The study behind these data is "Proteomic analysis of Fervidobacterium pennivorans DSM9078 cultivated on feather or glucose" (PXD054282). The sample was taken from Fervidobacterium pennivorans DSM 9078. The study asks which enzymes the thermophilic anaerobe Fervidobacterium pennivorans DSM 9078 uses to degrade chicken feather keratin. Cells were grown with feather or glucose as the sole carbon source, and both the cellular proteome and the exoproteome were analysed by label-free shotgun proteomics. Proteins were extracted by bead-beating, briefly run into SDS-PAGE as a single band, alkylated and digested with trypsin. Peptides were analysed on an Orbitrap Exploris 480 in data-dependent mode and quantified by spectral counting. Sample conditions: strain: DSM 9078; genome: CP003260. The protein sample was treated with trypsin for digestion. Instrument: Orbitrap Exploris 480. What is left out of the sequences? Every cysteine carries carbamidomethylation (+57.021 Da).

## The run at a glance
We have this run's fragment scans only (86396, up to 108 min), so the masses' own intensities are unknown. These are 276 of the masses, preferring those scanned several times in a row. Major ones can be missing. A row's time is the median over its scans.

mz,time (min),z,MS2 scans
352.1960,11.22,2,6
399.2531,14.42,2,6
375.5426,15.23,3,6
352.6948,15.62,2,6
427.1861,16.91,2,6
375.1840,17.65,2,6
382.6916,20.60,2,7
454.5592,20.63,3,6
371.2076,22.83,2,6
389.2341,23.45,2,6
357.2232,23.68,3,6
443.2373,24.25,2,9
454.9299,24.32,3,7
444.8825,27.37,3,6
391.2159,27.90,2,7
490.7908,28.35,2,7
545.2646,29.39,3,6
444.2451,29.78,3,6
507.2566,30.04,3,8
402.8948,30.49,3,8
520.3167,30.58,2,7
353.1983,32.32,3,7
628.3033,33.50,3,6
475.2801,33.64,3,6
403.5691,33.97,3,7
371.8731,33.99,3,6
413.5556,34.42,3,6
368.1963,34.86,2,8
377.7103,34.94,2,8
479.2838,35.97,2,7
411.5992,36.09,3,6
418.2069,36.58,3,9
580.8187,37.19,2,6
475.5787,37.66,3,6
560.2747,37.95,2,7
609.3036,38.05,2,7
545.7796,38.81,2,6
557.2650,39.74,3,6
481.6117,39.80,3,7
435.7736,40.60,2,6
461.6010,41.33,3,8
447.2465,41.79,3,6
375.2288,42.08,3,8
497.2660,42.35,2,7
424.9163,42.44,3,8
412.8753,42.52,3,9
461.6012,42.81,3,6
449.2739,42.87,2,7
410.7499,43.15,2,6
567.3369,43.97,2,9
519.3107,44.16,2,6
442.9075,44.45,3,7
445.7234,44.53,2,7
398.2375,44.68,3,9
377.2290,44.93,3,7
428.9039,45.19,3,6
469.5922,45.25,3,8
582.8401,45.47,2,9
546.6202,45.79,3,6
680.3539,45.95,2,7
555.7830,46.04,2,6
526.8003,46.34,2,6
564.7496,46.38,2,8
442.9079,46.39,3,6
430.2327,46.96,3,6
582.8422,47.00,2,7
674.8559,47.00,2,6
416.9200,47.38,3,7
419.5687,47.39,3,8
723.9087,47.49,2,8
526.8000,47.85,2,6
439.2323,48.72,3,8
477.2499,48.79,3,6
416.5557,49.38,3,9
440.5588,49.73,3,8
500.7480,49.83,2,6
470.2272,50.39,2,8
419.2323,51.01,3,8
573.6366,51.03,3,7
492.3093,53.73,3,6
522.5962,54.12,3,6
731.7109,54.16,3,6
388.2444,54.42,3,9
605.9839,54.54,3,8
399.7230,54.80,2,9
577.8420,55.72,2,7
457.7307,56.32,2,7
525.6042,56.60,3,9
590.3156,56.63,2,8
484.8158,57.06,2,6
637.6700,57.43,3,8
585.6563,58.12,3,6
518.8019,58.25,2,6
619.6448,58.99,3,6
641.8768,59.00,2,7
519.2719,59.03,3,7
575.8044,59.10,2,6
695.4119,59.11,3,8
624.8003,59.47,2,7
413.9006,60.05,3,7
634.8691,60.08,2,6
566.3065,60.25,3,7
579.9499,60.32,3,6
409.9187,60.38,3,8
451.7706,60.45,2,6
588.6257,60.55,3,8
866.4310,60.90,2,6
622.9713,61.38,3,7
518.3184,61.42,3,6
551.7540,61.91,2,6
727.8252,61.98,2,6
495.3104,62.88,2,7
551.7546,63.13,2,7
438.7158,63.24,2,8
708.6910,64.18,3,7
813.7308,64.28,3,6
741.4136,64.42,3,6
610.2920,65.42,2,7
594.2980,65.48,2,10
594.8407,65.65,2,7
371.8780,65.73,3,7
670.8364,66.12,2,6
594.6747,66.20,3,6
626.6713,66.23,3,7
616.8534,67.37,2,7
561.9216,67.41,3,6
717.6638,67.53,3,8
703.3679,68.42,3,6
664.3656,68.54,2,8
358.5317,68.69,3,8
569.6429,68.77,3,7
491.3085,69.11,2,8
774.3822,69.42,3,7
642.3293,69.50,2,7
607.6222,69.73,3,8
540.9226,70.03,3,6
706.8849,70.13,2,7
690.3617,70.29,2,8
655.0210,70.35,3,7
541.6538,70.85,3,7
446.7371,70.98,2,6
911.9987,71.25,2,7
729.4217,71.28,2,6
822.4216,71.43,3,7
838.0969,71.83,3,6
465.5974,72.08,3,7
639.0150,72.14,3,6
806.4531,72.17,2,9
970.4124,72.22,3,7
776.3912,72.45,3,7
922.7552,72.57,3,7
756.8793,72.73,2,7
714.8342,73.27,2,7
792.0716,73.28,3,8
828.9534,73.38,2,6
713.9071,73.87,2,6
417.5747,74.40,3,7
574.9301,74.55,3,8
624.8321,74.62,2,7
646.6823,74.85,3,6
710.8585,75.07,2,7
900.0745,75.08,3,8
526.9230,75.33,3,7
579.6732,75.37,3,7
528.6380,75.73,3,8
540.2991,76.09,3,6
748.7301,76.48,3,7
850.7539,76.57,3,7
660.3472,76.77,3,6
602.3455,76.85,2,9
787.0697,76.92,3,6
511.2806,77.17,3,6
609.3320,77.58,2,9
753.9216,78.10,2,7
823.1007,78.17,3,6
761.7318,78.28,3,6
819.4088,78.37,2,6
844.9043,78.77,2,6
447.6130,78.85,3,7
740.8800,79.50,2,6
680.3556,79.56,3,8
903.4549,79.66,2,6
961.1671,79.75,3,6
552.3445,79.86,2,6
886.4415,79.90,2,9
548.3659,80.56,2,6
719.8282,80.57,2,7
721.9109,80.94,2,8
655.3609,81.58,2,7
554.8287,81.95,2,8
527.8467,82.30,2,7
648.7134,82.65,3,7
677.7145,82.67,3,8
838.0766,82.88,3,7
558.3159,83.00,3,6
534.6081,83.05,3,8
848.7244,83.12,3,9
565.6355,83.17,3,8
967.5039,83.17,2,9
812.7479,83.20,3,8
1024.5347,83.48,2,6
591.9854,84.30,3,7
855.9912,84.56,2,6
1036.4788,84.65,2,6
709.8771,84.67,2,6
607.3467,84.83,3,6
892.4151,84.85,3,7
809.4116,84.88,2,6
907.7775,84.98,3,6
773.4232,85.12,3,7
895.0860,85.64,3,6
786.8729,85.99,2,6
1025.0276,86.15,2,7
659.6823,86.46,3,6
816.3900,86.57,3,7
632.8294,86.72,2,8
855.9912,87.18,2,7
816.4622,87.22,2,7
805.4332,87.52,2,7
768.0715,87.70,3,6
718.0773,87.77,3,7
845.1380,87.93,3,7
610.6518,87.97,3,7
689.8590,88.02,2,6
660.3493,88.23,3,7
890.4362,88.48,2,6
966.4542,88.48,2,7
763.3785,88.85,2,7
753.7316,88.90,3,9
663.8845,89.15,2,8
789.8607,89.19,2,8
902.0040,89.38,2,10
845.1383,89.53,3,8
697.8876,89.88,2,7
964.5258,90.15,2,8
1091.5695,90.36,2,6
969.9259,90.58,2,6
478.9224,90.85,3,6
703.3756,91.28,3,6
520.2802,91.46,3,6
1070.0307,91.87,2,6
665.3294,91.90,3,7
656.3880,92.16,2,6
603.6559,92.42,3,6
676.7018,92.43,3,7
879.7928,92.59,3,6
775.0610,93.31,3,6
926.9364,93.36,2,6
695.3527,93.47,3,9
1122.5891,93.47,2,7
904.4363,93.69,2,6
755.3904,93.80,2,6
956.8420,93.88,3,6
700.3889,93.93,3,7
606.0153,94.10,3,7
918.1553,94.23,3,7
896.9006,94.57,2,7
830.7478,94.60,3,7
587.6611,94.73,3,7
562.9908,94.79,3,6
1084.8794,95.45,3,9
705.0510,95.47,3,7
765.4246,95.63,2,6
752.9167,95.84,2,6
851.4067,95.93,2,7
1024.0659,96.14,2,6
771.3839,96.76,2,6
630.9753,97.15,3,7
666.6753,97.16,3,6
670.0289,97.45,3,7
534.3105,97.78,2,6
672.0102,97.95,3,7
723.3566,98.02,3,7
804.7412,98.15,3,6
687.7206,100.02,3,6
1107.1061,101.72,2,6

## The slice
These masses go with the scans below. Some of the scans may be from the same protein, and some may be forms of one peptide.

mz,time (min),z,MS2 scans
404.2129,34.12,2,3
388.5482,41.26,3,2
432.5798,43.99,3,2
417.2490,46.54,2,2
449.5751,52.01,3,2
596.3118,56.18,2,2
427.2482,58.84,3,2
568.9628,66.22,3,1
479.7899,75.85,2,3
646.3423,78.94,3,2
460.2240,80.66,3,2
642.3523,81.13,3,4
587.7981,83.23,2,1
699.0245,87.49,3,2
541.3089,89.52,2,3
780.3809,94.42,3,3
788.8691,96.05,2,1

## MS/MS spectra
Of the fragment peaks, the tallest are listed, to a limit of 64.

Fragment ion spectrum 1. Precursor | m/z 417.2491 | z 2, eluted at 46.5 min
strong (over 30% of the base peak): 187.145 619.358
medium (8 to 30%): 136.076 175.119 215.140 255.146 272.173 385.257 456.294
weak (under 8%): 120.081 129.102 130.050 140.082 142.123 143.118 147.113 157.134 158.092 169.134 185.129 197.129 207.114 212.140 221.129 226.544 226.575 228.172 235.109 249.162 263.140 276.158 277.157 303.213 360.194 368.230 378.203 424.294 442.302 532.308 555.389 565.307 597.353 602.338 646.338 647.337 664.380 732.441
Best candidate: TLYALPR
Posterior probability: 0.99
Marked peaks:
- 136.08: Y immonium
- 157.13: int. AL-CO
- 158.09: y1-NH3+
- 175.12: y1+
- 185.13: int. AL
- 187.15: a2+
- 197.13: b2-H2O+
- 207.11: int. YA-CO
- 215.14: b2+
- 235.11: int. YA
- 249.16: int. LY-CO
- 255.15: y2-NH3+
- 272.17: y2+
- 277.16: int. LY
- 360.19: b3-H2O+
- 368.23: y3-NH3+
- 378.20: b3+
- 385.26: y3+
- 456.29: y4+
- 619.36: y5+
- 732.44: y6+

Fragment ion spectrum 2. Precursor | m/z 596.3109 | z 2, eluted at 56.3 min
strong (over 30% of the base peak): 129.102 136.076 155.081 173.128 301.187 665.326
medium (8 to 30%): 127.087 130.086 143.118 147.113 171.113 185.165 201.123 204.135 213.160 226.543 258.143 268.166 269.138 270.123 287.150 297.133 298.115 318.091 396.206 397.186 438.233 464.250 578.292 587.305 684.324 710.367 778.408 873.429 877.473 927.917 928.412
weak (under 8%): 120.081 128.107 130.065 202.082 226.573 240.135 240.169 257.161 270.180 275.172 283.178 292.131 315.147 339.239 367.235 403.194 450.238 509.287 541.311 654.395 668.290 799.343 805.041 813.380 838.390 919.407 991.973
Best candidate: QWVISNYPGK
Posterior probability: 0.99
Marked peaks:
- 127.09: int. PG-CO
- 129.10: y1-H2O+
- 130.09: y1-NH3+
- 136.08: Y immonium
- 147.11: y1+
- 155.08: int. PG
- 173.13: int. IS-CO
- 185.17: int. VI-CO
- 201.12: int. IS
- 202.08: int. SN
- 204.14: y2+
- 213.16: int. VI
- 283.18: y3-H2O+
- 287.15: a2+
- 297.13: b2-H2O+
- 298.12: b2-NH3+
- 301.19: y3+
- 315.15: b2+
- 396.21: b3-H2O+
- 397.19: b3-NH3+
- 464.25: y4+
- 509.29: b4-H2O+
- 578.29: y5+
- 587.31: parent-H2O++
- 665.33: y6+
- 710.37: b6-H2O+
- 778.41: y7+
- 873.43: b7-H2O+
- 877.47: y8+

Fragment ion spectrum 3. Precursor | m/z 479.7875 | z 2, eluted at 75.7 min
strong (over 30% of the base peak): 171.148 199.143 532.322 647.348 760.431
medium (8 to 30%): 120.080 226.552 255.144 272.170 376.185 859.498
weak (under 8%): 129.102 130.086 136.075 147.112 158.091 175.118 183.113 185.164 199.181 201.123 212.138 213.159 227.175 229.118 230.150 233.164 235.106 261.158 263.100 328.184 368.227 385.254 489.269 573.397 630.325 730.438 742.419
Best candidate: VVLDFIPR
Posterior probability: 0.99
Marked peaks:
- 120.08: F immonium
- 158.09: y1-NH3+
- 171.15: a2+
- 175.12: y1+
- 185.16: int. VL-CO
- 199.14: b2+
- 201.12: int. LD-CO
- 213.16: int. VL
- 229.12: int. LD
- 233.16: int. FI-CO
- 235.11: int. DF-CO
- 255.14: y2-NH3+
- 261.16: int. FI
- 263.10: int. DF
- 272.17: y2+
- 328.18: int. VLD
- 368.23: y3-NH3+
- 376.19: int. LDF
- 385.25: y3+
- 489.27: int. LDFI
- 532.32: y4+
- 630.33: y5-NH3+
- 647.35: y5+
- 742.42: y6-H2O+
- 760.43: y6+
- 859.50: y7+

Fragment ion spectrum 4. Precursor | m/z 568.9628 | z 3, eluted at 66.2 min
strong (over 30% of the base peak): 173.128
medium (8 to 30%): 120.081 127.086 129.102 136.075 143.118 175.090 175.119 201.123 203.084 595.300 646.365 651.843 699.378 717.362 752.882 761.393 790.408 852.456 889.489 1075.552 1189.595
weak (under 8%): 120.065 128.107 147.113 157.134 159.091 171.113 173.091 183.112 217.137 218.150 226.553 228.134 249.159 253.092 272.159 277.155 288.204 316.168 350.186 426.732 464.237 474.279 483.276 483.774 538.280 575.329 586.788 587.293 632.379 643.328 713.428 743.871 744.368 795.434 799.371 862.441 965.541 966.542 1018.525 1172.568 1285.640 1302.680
Best candidate: SLAMLNGEKDATWLR
Posterior probability: 0.99
Marked peaks:
- 159.09: W immonium
- 173.09: int. AT
- 173.13: a2+
- 175.09: int. AM-CO
- 175.12: y1+
- 183.11: b2-H2O+
- 201.12: b2+
- 203.08: int. AM
- 228.13: int. LN
- 272.16: b3+
- 288.20: y2+
- 316.17: int. LAM
- 464.24: b9-NH3++
- 474.28: y3+
- 538.28: y9++
- 575.33: y4+
- 586.79: y10-NH3++
- 587.29: y10-NH3++ M+1
- 595.30: y10++
- 643.33: y11-NH3++
- 646.37: y5+
- 651.84: y11++
- 717.36: y12++
- 743.87: y13-H2O++
- 744.37: y6-NH3+
- 752.88: y13++
- 761.39: y6+
- 799.37: b8-NH3+
- 889.49: y7+
- 1018.53: y8+
- 1075.55: y9+
- 1172.57: y10-NH3+
- 1189.60: y10+
- 1285.64: y11-NH3+
- 1302.68: y11+

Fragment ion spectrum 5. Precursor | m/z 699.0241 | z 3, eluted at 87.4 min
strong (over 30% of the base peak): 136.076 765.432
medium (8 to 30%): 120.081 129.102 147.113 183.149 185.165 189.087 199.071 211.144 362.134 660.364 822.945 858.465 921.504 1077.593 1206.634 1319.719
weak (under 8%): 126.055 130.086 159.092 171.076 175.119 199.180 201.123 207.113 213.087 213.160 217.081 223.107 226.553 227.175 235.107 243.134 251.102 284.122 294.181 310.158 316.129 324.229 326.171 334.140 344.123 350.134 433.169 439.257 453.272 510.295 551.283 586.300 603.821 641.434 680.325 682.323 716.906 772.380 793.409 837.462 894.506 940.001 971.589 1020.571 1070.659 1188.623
Best candidate: ESYADPLLEGVKLEEQFK
Posterior probability: 0.99
Marked peaks:
- 120.08: F immonium
- 129.10: y1-H2O+
- 130.09: y1-NH3+
- 136.08: Y immonium
- 147.11: y1+
- 183.15: int. PL-CO
- 189.09: a2+
- 199.07: b2-H2O+
- 199.18: int. LL-CO
- 207.11: int. YA-CO
- 211.14: int. PL
- 213.09: int. DP
- 217.08: b2+
- 223.11: int. SY-CO
- 227.18: int. LL
- 235.11: int. YA
- 243.13: int. LE
- 251.10: int. SY
- 284.12: int. ADP
- 294.18: y2+
- 324.23: int. PLL
- 326.17: int. DPL
- 350.13: int. YAD
- 362.13: b3-H2O+
- 433.17: b4-H2O+
- 439.26: int. DPLL
- 453.27: int. PLLE
- 510.30: int. PLLEG
- 551.28: y4+
- 603.82: y10++
- 660.36: y11++
- 680.33: y5+
- 716.91: y12++
- 765.43: y13++
- 793.41: y6+
- 822.95: y14++
- 858.47: y15++
- 921.50: y7+
- 940.00: y16++
- 1020.57: y8+
- 1077.59: y9+
- 1188.62: y10-H2O+
- 1206.63: y10+
- 1319.72: y11+

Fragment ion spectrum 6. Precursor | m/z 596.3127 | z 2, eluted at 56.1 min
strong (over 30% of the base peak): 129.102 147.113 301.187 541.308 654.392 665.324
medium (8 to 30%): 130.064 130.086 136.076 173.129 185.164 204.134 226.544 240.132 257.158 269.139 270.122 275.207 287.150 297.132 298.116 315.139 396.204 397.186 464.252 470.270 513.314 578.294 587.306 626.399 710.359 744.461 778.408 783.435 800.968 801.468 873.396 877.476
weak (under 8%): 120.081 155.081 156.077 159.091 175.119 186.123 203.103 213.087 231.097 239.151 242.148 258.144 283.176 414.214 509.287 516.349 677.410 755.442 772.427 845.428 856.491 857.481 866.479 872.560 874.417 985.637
The same precursor as scan 2 and at about the same time. The peaks in common include that scan's y1+, y2+, y3+, y4+, y5+, y6+, y7+ and y8+.
Best candidate: QWVISNYPGK
Posterior probability: 0.99
Marked peaks:
- 129.10: y1-H2O+
- 130.09: y1-NH3+
- 136.08: Y immonium
- 147.11: y1+
- 155.08: int. PG
- 159.09: W immonium
- 186.12: y2-H2O+
- 204.13: y2+
- 283.18: y3-H2O+
- 287.15: a2+
- 297.13: b2-H2O+
- 298.12: b2-NH3+
- 301.19: y3+
- 396.20: b3-H2O+
- 397.19: b3-NH3+
- 414.21: b3+
- 464.25: y4+
- 509.29: b4-H2O+
- 578.29: y5+
- 587.31: parent-H2O++
- 665.32: y6+
- 710.36: b6-H2O+
- 778.41: y7+
- 877.48: y8+

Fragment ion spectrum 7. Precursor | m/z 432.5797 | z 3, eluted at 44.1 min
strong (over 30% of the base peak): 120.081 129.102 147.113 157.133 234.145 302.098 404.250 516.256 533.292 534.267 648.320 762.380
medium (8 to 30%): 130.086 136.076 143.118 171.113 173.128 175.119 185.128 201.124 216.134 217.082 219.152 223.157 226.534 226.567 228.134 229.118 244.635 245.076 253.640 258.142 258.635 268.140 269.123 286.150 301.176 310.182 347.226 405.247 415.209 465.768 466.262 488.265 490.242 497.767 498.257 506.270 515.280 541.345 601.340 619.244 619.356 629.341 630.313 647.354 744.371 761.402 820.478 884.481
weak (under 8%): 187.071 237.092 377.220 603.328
Best candidate: ALVQAAHM(ox)LGIR
Posterior probability: 0.45
Other possibilities: ALVQAAHM(ox)IGIR [0.45]
Marked peaks, taking the likeliest candidate:
- 157.13: a2+
- 175.12: y1+
- 185.13: b2+
- 466.26: b5-NH3+
- 498.26: y9-NH3++
- 541.35: y5-CH4SO+
- 820.48: y8-CH4SO+
- 884.48: y8+
Probably co-isolated: ERFTLDEGLSK/3 at m/z 432.23, with y1+ 147.11, y2+ 234.15, b2+ 286.15, y3+ 347.23, y4+ 404.25, y5+ 533.29, b4+ 534.27, b5+ 647.35, y6+ 648.32, y7+ 761.40, b6+ 762.38

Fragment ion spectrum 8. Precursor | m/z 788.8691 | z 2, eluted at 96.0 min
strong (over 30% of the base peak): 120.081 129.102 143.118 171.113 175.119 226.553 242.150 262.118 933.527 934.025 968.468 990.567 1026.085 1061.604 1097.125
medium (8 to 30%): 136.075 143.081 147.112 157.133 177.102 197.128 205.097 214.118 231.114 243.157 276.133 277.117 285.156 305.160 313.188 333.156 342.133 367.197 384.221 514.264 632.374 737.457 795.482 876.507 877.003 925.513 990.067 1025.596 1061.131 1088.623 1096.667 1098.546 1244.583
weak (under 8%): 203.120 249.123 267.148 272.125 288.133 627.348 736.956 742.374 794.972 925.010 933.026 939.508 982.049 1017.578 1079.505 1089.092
Best candidate: GFGAFEPEDIFGYK
Posterior probability: 0.99
Marked peaks:
- 120.08: F immonium
- 129.10: y1-H2O+
- 136.08: Y immonium
- 147.11: y1+
- 177.10: a2+
- 205.10: b2+
- 262.12: b3+
- 276.13: int. FGA
- 305.16: a4+
- 333.16: b4+
- 367.20: y3+
- 514.26: y4+
- 627.35: y5+
- 742.37: y6+
- 968.47: y8+
- 1079.51: y9-H2O+
- 1244.58: y10+

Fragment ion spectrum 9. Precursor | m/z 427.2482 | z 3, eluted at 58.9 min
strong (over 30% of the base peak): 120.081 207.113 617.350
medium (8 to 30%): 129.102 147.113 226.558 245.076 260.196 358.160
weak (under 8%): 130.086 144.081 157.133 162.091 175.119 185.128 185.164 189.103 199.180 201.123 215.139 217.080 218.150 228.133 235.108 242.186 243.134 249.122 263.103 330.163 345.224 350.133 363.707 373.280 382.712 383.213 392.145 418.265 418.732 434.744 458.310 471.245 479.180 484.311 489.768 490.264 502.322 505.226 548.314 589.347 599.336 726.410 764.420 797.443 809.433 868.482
Best candidate: ALVQAAHMLGIR
Posterior probability: 0.45
Other possibilities: ALVQAAHMIGIR [0.45]
Marked peaks, taking the likeliest candidate:
- 157.13: a2+
- 175.12: y1+
- 185.13: b2+
- 345.22: y3+
- 363.71: y6++
- 434.74: y8++
- 458.31: y4+
- 490.26: y9-NH3++
- 589.35: y5+
- 726.41: y6+
- 797.44: y7+
- 868.48: y8+
Probably co-isolated: SFDELLK/2 at m/z 426.23, with y1+ 147.11, b2+ 235.11, y2+ 260.20, b3+ 350.13, y3+ 373.28, b4+ 479.18, y4+ 502.32, y5+ 617.35, y6+ 764.42

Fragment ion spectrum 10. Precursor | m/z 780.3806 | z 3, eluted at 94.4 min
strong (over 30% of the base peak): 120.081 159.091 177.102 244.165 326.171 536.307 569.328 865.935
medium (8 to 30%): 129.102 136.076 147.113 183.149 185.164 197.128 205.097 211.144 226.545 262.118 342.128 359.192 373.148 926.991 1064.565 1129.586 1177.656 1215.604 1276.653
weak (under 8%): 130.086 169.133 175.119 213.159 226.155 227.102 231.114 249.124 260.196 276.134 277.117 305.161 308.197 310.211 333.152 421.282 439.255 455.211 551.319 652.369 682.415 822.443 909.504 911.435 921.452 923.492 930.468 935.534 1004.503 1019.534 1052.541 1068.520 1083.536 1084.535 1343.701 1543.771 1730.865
Relative to scan 8, the neutral mass is about 762.40 Da heavier. Recurring here: that scan's b2+, b3+, b4+ and y1+. Moved by the same mass: that scan's y3+ to 1129.59 (y10+ here), y4+ to 1276.65 (y11+ here), y8+ to 1730.87 (y15+ here).
Best candidate: GFGAFEPEDIFGYKESGTFLK
Posterior probability: 0.99
Marked peaks:
- 120.08: F immonium
- 129.10: y1-H2O+
- 130.09: y1-NH3+
- 136.08: Y immonium
- 147.11: y1+
- 177.10: a2+
- 205.10: b2+
- 260.20: y2+
- 262.12: b3+
- 276.13: int. FGA
- 305.16: a4+
- 333.15: b4+
- 342.13: int. PED
- 455.21: int. PEDI
- 652.37: y6+
- 865.94: y15++
- 909.50: y8+
- 921.45: y16-H2O++
- 1129.59: y10+
- 1276.65: y11+
- 1730.87: y15+
Probably co-isolated: DAWIPVIAEKYEFVNSTTVR/3 at m/z 780.07, with y1+ 175.12, b3+ 373.15, y8+ 923.49, y9+ 1052.54, y10+ 1215.60, y11+ 1343.70, y13+ 1543.77

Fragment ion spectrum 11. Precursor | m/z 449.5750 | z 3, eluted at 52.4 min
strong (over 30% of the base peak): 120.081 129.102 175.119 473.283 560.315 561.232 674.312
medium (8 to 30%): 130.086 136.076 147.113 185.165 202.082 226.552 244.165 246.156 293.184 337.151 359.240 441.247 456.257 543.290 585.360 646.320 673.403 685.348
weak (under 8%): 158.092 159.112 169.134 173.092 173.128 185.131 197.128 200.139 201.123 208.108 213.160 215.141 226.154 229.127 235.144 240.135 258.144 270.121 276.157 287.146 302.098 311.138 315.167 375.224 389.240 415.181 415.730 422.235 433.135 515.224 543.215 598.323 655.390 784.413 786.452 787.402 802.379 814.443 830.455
Best candidate: KMEGDILSNIAR
Posterior probability: 0.99
Marked peaks:
- 158.09: y1-NH3+
- 173.13: int. LS-CO
- 175.12: y1+
- 201.12: int. LS
- 202.08: int. SN
- 229.13: y2-NH3+
- 246.16: y2+
- 302.10: int. EGD
- 315.17: int. LSN
- 359.24: y3+
- 415.18: int. EGDI
- 433.14: int. MEGD
- 456.26: y4-NH3+
- 473.28: y4+
- 543.29: y5-NH3+
- 560.32: y5+
- 561.23: b5+
- 646.32: a6+
- 655.39: y6-H2O+
- 673.40: y6+
- 674.31: b6+
- 787.40: b7+

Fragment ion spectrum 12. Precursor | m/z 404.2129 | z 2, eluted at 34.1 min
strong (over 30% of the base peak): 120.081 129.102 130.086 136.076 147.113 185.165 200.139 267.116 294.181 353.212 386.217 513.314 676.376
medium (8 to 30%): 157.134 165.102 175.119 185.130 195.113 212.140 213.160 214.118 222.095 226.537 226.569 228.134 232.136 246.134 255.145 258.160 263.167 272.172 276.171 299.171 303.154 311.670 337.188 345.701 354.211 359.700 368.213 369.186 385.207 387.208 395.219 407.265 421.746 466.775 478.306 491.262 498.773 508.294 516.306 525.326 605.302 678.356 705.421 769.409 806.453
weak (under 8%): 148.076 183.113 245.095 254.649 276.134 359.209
Best candidate: MYGALPR
Posterior probability: 0.95
Marked peaks:
- 136.08: Y immonium
- 175.12: y1+
- 255.15: y2-NH3+
- 267.12: a2+
- 272.17: y2+
- 513.31: y5+
- 676.38: y6+

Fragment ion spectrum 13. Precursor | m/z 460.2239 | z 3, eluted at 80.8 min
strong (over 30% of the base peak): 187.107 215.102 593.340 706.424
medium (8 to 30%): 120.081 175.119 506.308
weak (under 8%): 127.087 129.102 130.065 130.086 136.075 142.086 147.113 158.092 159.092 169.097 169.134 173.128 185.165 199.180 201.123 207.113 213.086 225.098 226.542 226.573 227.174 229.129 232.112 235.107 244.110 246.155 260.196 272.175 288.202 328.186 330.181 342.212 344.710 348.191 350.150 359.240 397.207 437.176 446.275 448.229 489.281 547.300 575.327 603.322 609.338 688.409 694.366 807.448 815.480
Best candidate: SHPDWFYWIK
Posterior probability: 0.90
Marked peaks:
- 120.08: F immonium
- 129.10: y1-H2O+
- 130.09: y1-NH3+
- 136.08: Y immonium
- 147.11: y1+
- 159.09: W immonium
- 225.10: b2+
- 260.20: y2+
- 437.18: b4+
- 446.28: y3+
- 609.34: y4+
Probably co-isolated: DVLSFIAR/2 at m/z 460.76, with y1+ 175.12, b2+ 215.10, y2+ 246.16, b3+ 328.19, y3+ 359.24, y4+ 506.31, y5+ 593.34, y6+ 706.42

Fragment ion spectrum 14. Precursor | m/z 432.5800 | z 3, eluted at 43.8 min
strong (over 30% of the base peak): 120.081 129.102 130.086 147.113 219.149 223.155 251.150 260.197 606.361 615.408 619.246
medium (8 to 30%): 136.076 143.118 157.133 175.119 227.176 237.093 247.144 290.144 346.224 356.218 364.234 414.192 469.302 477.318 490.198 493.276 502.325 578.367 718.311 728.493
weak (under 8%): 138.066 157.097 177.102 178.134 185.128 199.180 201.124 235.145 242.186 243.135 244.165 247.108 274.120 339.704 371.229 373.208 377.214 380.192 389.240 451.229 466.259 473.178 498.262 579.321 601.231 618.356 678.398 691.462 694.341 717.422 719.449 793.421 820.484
Best candidate: ALVQAAHM(ox)LGIR
Posterior probability: 0.30
Other possibilities: ALVQAAHM(ox)IGIR [0.30]; something unlisted [0.40]
Marked peaks, taking the likeliest candidate:
- 157.13: a2+
- 175.12: y1+
- 185.13: b2+
- 466.26: b5-NH3+
- 498.26: y9-NH3++
- 820.48: y8-CH4SO+
Probably co-isolated: HILLELK/2 at m/z 433.28, with y1+ 147.11, b2+ 251.15, y2+ 260.20, b3+ 364.23, y3+ 389.24, b4+ 477.32, y4+ 502.33, b5+ 606.36, y5+ 615.41, b6+ 719.45, y6+ 728.49

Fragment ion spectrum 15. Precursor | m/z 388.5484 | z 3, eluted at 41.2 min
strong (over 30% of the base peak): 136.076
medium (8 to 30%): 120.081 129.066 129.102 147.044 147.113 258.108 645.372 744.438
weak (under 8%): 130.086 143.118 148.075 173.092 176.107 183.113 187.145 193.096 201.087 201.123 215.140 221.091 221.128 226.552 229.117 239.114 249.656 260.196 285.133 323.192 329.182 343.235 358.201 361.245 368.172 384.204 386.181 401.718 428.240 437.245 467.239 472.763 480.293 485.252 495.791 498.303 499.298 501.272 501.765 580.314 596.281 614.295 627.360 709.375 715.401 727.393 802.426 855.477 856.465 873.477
Best candidate: FTLSPDKIDK
Posterior probability: 0.90
Marked peaks:
- 120.08: F immonium
- 129.10: y1-H2O+
- 130.09: y1-NH3+
- 147.11: y1+
- 221.13: a2+
- 358.20: y6++
- 401.72: y7++
- 715.40: y6+
- 802.43: y7+
Probably co-isolated: YGAEVFHTLK/3 at m/z 388.87, with b2+ 221.09, y2+ 260.20, y3+ 361.25, y4+ 498.30, y5+ 645.37, y6+ 744.44, y7+ 873.48

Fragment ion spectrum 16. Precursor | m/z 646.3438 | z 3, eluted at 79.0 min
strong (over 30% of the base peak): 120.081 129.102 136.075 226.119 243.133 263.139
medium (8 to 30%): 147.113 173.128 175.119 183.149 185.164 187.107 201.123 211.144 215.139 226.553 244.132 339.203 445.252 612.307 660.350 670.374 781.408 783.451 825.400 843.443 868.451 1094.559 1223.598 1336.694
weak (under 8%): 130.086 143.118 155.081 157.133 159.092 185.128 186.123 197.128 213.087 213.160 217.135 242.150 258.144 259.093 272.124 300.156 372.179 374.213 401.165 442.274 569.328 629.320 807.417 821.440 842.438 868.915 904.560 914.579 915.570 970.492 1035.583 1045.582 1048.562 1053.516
Best candidate: IEEAASYKPPHIPQLPF
Posterior probability: 0.80
Other possibilities: something unlisted [0.20]
Marked peaks:
- 120.08: F immonium
- 136.08: Y immonium
- 215.14: a2+
- 243.13: b2+
- 263.14: y2+
- 272.12: int. EAA
- 339.20: int. IPQ
- 372.18: b3+
- 401.17: int. EEAA
- 445.25: int. PPHI
- 612.31: b11++
- 660.35: y11-NH3++
- 781.41: b14++
- 1045.58: y9+
- 1223.60: b11+
- 1336.69: b12+

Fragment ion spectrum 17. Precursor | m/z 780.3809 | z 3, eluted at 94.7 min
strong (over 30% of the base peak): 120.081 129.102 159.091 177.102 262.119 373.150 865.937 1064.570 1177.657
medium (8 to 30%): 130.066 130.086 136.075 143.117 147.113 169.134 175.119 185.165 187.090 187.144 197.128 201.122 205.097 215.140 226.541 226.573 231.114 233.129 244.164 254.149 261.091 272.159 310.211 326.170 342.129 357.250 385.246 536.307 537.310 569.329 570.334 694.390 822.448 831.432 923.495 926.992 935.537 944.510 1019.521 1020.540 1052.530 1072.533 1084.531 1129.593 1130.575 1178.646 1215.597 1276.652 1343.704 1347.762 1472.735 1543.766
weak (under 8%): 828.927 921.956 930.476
Same precursor as scan 10 and at about the same time. Recurring here: that scan's b2+, b3+, y1+, y10+, y11+ and y15++.
Best candidate: GFGAFEPEDIFGYKESGTFLK
Posterior probability: 0.90
Marked peaks:
- 120.08: F immonium
- 129.10: y1-H2O+
- 130.09: y1-NH3+
- 136.08: Y immonium
- 147.11: y1+
- 177.10: a2+
- 187.09: b2-H2O+
- 205.10: b2+
- 262.12: b3+
- 342.13: int. PED
- 865.94: y15++
- 1129.59: y10+
- 1276.65: y11+
Probably co-isolated: DAWIPVIAEKYEFVNSTTVR/3 at m/z 780.07, with y1+ 175.12, b3+ 373.15, y8+ 923.50, y10+ 1215.60, y11+ 1343.70, y12+ 1472.74, y13+ 1543.77

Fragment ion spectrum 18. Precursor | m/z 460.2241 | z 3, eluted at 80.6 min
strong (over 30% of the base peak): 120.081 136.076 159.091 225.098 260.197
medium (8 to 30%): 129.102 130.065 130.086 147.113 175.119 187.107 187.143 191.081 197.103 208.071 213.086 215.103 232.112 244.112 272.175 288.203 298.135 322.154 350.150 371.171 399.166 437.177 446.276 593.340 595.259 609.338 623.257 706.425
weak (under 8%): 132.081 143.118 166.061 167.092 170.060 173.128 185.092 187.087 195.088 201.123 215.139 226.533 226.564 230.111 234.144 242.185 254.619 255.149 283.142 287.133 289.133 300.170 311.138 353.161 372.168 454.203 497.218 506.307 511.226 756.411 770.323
The same precursor as scan 13 and at about the same time. Shared peaks include scan 13's b2+, b4+, y1+, y2+, y3+ and y4+.
Best candidate: SHPDWFYWIK
Posterior probability: 0.99
Marked peaks:
- 120.08: F immonium
- 129.10: y1-H2O+
- 130.09: y1-NH3+
- 136.08: Y immonium
- 147.11: y1+
- 159.09: W immonium
- 185.09: int. PD-CO
- 197.10: a2+
- 213.09: int. PD
- 225.10: b2+
- 242.19: y2-H2O+
- 260.20: y2+
- 272.18: int. WI-CO
- 283.14: int. FY-CO
- 300.17: int. WI
- 311.14: int. FY
- 322.15: b3+
- 350.15: int. YW
- 399.17: int. PDW
- 437.18: b4+
- 446.28: y3+
- 497.22: int. WFY
- 595.26: a5+
- 609.34: y4+
- 623.26: b5+
- 756.41: y5+
- 770.32: b6+

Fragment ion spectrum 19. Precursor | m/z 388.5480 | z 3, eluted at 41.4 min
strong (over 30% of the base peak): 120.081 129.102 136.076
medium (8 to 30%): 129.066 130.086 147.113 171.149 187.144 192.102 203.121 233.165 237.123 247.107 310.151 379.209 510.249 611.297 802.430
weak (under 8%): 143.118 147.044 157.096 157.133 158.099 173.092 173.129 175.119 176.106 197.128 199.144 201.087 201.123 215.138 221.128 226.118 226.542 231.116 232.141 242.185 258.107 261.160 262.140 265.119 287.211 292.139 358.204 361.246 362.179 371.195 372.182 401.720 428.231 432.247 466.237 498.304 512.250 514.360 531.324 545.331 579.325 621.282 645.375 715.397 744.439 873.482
Same precursor as scan 15 and at about the same time. Recurring here: scan 15's y1+, y6+, y6++, y7+ and y7++.
Best candidate: FTLSPDKIDK
Posterior probability: 0.90
Marked peaks:
- 120.08: F immonium
- 129.10: y1-H2O+
- 130.09: y1-NH3+
- 147.11: y1+
- 221.13: a2+
- 262.14: y2+
- 358.20: y6++
- 401.72: y7++
- 715.40: y6+
- 802.43: y7+
Probably co-isolated: YGAEVFHTLK/3 at m/z 388.87, with y3+ 361.25, y4+ 498.30, y5+ 645.38, y6+ 744.44, y7+ 873.48

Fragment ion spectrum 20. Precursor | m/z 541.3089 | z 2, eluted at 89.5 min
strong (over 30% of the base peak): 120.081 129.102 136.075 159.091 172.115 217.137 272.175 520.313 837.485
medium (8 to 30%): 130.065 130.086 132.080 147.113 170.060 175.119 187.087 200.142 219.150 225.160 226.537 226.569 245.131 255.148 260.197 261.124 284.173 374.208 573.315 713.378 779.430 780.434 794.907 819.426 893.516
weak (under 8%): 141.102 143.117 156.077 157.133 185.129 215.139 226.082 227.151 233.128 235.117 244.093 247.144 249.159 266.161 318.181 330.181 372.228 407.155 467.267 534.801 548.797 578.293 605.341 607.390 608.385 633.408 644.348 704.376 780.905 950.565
Best candidate: MIGFLPYLK
Posterior probability: 0.99
Marked peaks:
- 120.08: F immonium
- 129.10: y1-H2O+
- 130.09: y1-NH3+
- 136.08: Y immonium
- 147.11: y1+
- 217.14: a2+
- 245.13: b2+
- 260.20: y2+
- 318.18: int. IGF
- 374.21: int. LPY
- 520.31: y4+
- 837.49: y7+
- 950.57: y8+

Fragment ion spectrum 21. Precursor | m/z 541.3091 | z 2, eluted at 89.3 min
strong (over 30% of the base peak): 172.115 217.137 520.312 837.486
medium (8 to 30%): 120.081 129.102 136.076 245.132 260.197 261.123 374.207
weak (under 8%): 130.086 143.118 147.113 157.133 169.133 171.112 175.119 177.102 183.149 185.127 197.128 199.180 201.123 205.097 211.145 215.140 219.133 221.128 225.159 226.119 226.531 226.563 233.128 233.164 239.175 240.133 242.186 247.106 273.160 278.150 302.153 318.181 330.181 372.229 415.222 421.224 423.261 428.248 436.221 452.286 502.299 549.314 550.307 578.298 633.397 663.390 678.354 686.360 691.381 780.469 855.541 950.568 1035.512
Same precursor as scan 20 and at about the same time. The peaks in common include scan 20's b2+, y1+, y2+, y4+, y7+ and y8+.
Best candidate: MIGFLPYLK
Posterior probability: 0.99
Marked peaks:
- 120.08: F immonium
- 129.10: y1-H2O+
- 130.09: y1-NH3+
- 136.08: Y immonium
- 143.12: int. IG-CO
- 147.11: y1+
- 171.11: int. IG
- 177.10: int. GF-CO
- 183.15: int. LP-CO
- 205.10: int. GF
- 211.15: int. LP
- 217.14: a2+
- 233.13: int. PY-CO
- 242.19: y2-H2O+
- 245.13: b2+
- 260.20: y2+
- 261.12: int. PY
- 302.15: b3+
- 318.18: int. IGF
- 374.21: int. LPY
- 423.26: y3+
- 502.30: y4-H2O+
- 520.31: y4+
- 633.40: y5+
- 780.47: y6+
- 837.49: y7+
- 950.57: y8+

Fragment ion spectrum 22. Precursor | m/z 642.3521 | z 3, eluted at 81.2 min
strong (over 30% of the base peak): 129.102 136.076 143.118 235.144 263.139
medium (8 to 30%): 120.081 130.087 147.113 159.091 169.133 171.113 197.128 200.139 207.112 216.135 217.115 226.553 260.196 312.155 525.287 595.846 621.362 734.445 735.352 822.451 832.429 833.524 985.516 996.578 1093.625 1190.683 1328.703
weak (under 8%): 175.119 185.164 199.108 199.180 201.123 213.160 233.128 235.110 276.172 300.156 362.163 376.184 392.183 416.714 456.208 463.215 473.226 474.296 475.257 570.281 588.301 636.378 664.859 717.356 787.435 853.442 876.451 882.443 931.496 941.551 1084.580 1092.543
Best candidate: YVSKEQPPYVLFDVIK
Posterior probability: 0.99
Marked peaks:
- 120.08: F immonium
- 129.10: y1-H2O+
- 130.09: y1-NH3+
- 136.08: Y immonium
- 147.11: y1+
- 185.16: int. VL-CO
- 213.16: int. VL
- 216.14: int. SK
- 235.14: a2+
- 260.20: y2+
- 263.14: b2+
- 376.18: int. LFD
- 416.71: b7++
- 474.30: y4+
- 475.26: int. VLFD
- 595.85: y10++
- 621.36: y5+
- 717.36: b6-H2O+
- 734.45: y6+
- 832.43: b7+
- 833.52: y7+
- 996.58: y8+
- 1092.54: b9+
- 1093.63: y9+
- 1190.68: y10+

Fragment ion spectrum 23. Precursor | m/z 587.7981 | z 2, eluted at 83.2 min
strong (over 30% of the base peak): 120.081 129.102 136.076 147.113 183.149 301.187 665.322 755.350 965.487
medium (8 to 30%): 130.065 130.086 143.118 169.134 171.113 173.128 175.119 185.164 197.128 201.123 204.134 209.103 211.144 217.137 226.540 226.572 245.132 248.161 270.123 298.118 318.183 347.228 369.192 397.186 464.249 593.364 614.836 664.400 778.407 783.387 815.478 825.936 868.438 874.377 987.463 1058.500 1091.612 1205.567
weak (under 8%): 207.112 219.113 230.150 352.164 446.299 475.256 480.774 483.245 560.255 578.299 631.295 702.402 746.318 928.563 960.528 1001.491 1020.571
Relative to scan 2, the neutral mass is about 17.03 Da lighter. The peaks in common include that scan's y1+, y2+, y3+, y4+, y6+ and y7+. Moved by the same mass: scan 2's b2+ to 298.12.
Best candidate: (pyro)-QWVISNYPGK
Posterior probability: 0.99
Marked peaks:
- 129.10: y1-H2O+
- 130.09: y1-NH3+
- 136.08: Y immonium
- 147.11: y1+
- 204.13: y2+
- 270.12: a2+
- 298.12: b2+
- 301.19: y3+
- 369.19: a3+
- 397.19: b3+
- 464.25: y4+
- 665.32: y6+
- 778.41: y7+
Probably co-isolated: IGFFAHADQIAFVVTK/3 at m/z 588.65, with b2+ 171.11, y2+ 248.16, b3+ 318.18, y3+ 347.23, y4+ 446.30, y5+ 593.36, y6+ 664.40, b9+ 987.46, y9+ 1020.57, y10+ 1091.61

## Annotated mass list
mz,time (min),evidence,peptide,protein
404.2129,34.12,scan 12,MYGALPR,Glycosidase (H9UDA4)
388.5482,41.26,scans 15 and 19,FTLSPDKIDK,Glycosidase (H9UDA4)
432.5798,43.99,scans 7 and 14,ALVQAAHM(ox)LGIR (I or L uncertain),Glycosidase (H9UDA4)
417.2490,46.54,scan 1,TLYALPR,Glycosidase (H9UDA4)
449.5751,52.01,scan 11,KMEGDILSNIAR,Glycosidase (H9UDA4)
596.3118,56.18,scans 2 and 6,QWVISNYPGK,Glycosidase (H9UDA4)
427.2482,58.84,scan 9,ALVQAAHMLGIR (I or L uncertain),Glycosidase (H9UDA4)
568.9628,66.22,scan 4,SLAMLNGEKDATWLR,Glycosidase (H9UDA4)
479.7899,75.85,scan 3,VVLDFIPR,Glycosidase (H9UDA4)
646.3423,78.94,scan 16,IEEAASYKPPHIPQLPF (uncertain),"Glycosidase (H9UDA4), if the peptide is right"
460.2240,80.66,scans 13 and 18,SHPDWFYWIK,Glycosidase (H9UDA4)
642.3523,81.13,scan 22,YVSKEQPPYVLFDVIK,Glycosidase (H9UDA4)
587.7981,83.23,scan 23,(pyro)-QWVISNYPGK,Glycosidase (H9UDA4)
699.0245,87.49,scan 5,ESYADPLLEGVKLEEQFK,Glycosidase (H9UDA4)
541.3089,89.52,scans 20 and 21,MIGFLPYLK,Glycosidase (H9UDA4)
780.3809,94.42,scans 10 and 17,GFGAFEPEDIFGYKESGTFLK,Glycosidase (H9UDA4)
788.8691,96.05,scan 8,GFGAFEPEDIFGYK,Glycosidase (H9UDA4)

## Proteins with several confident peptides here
- Scans 1, 2, 3, 4, 5, 6, 7, 8, 9, 10, 11, 12, 13, 15, 17, 18, 19, 20, 21, 22 and 23: 14 peptides of Glycosidase (Ferpe_1425, H9UDA4). These scans cover residues 19-35, 70-84, 88-94, 103-132, 170-207, 218-227, 268-277, 285-296 and 336-351 of its 668 residues. Scans 14 and 16 may belong here too.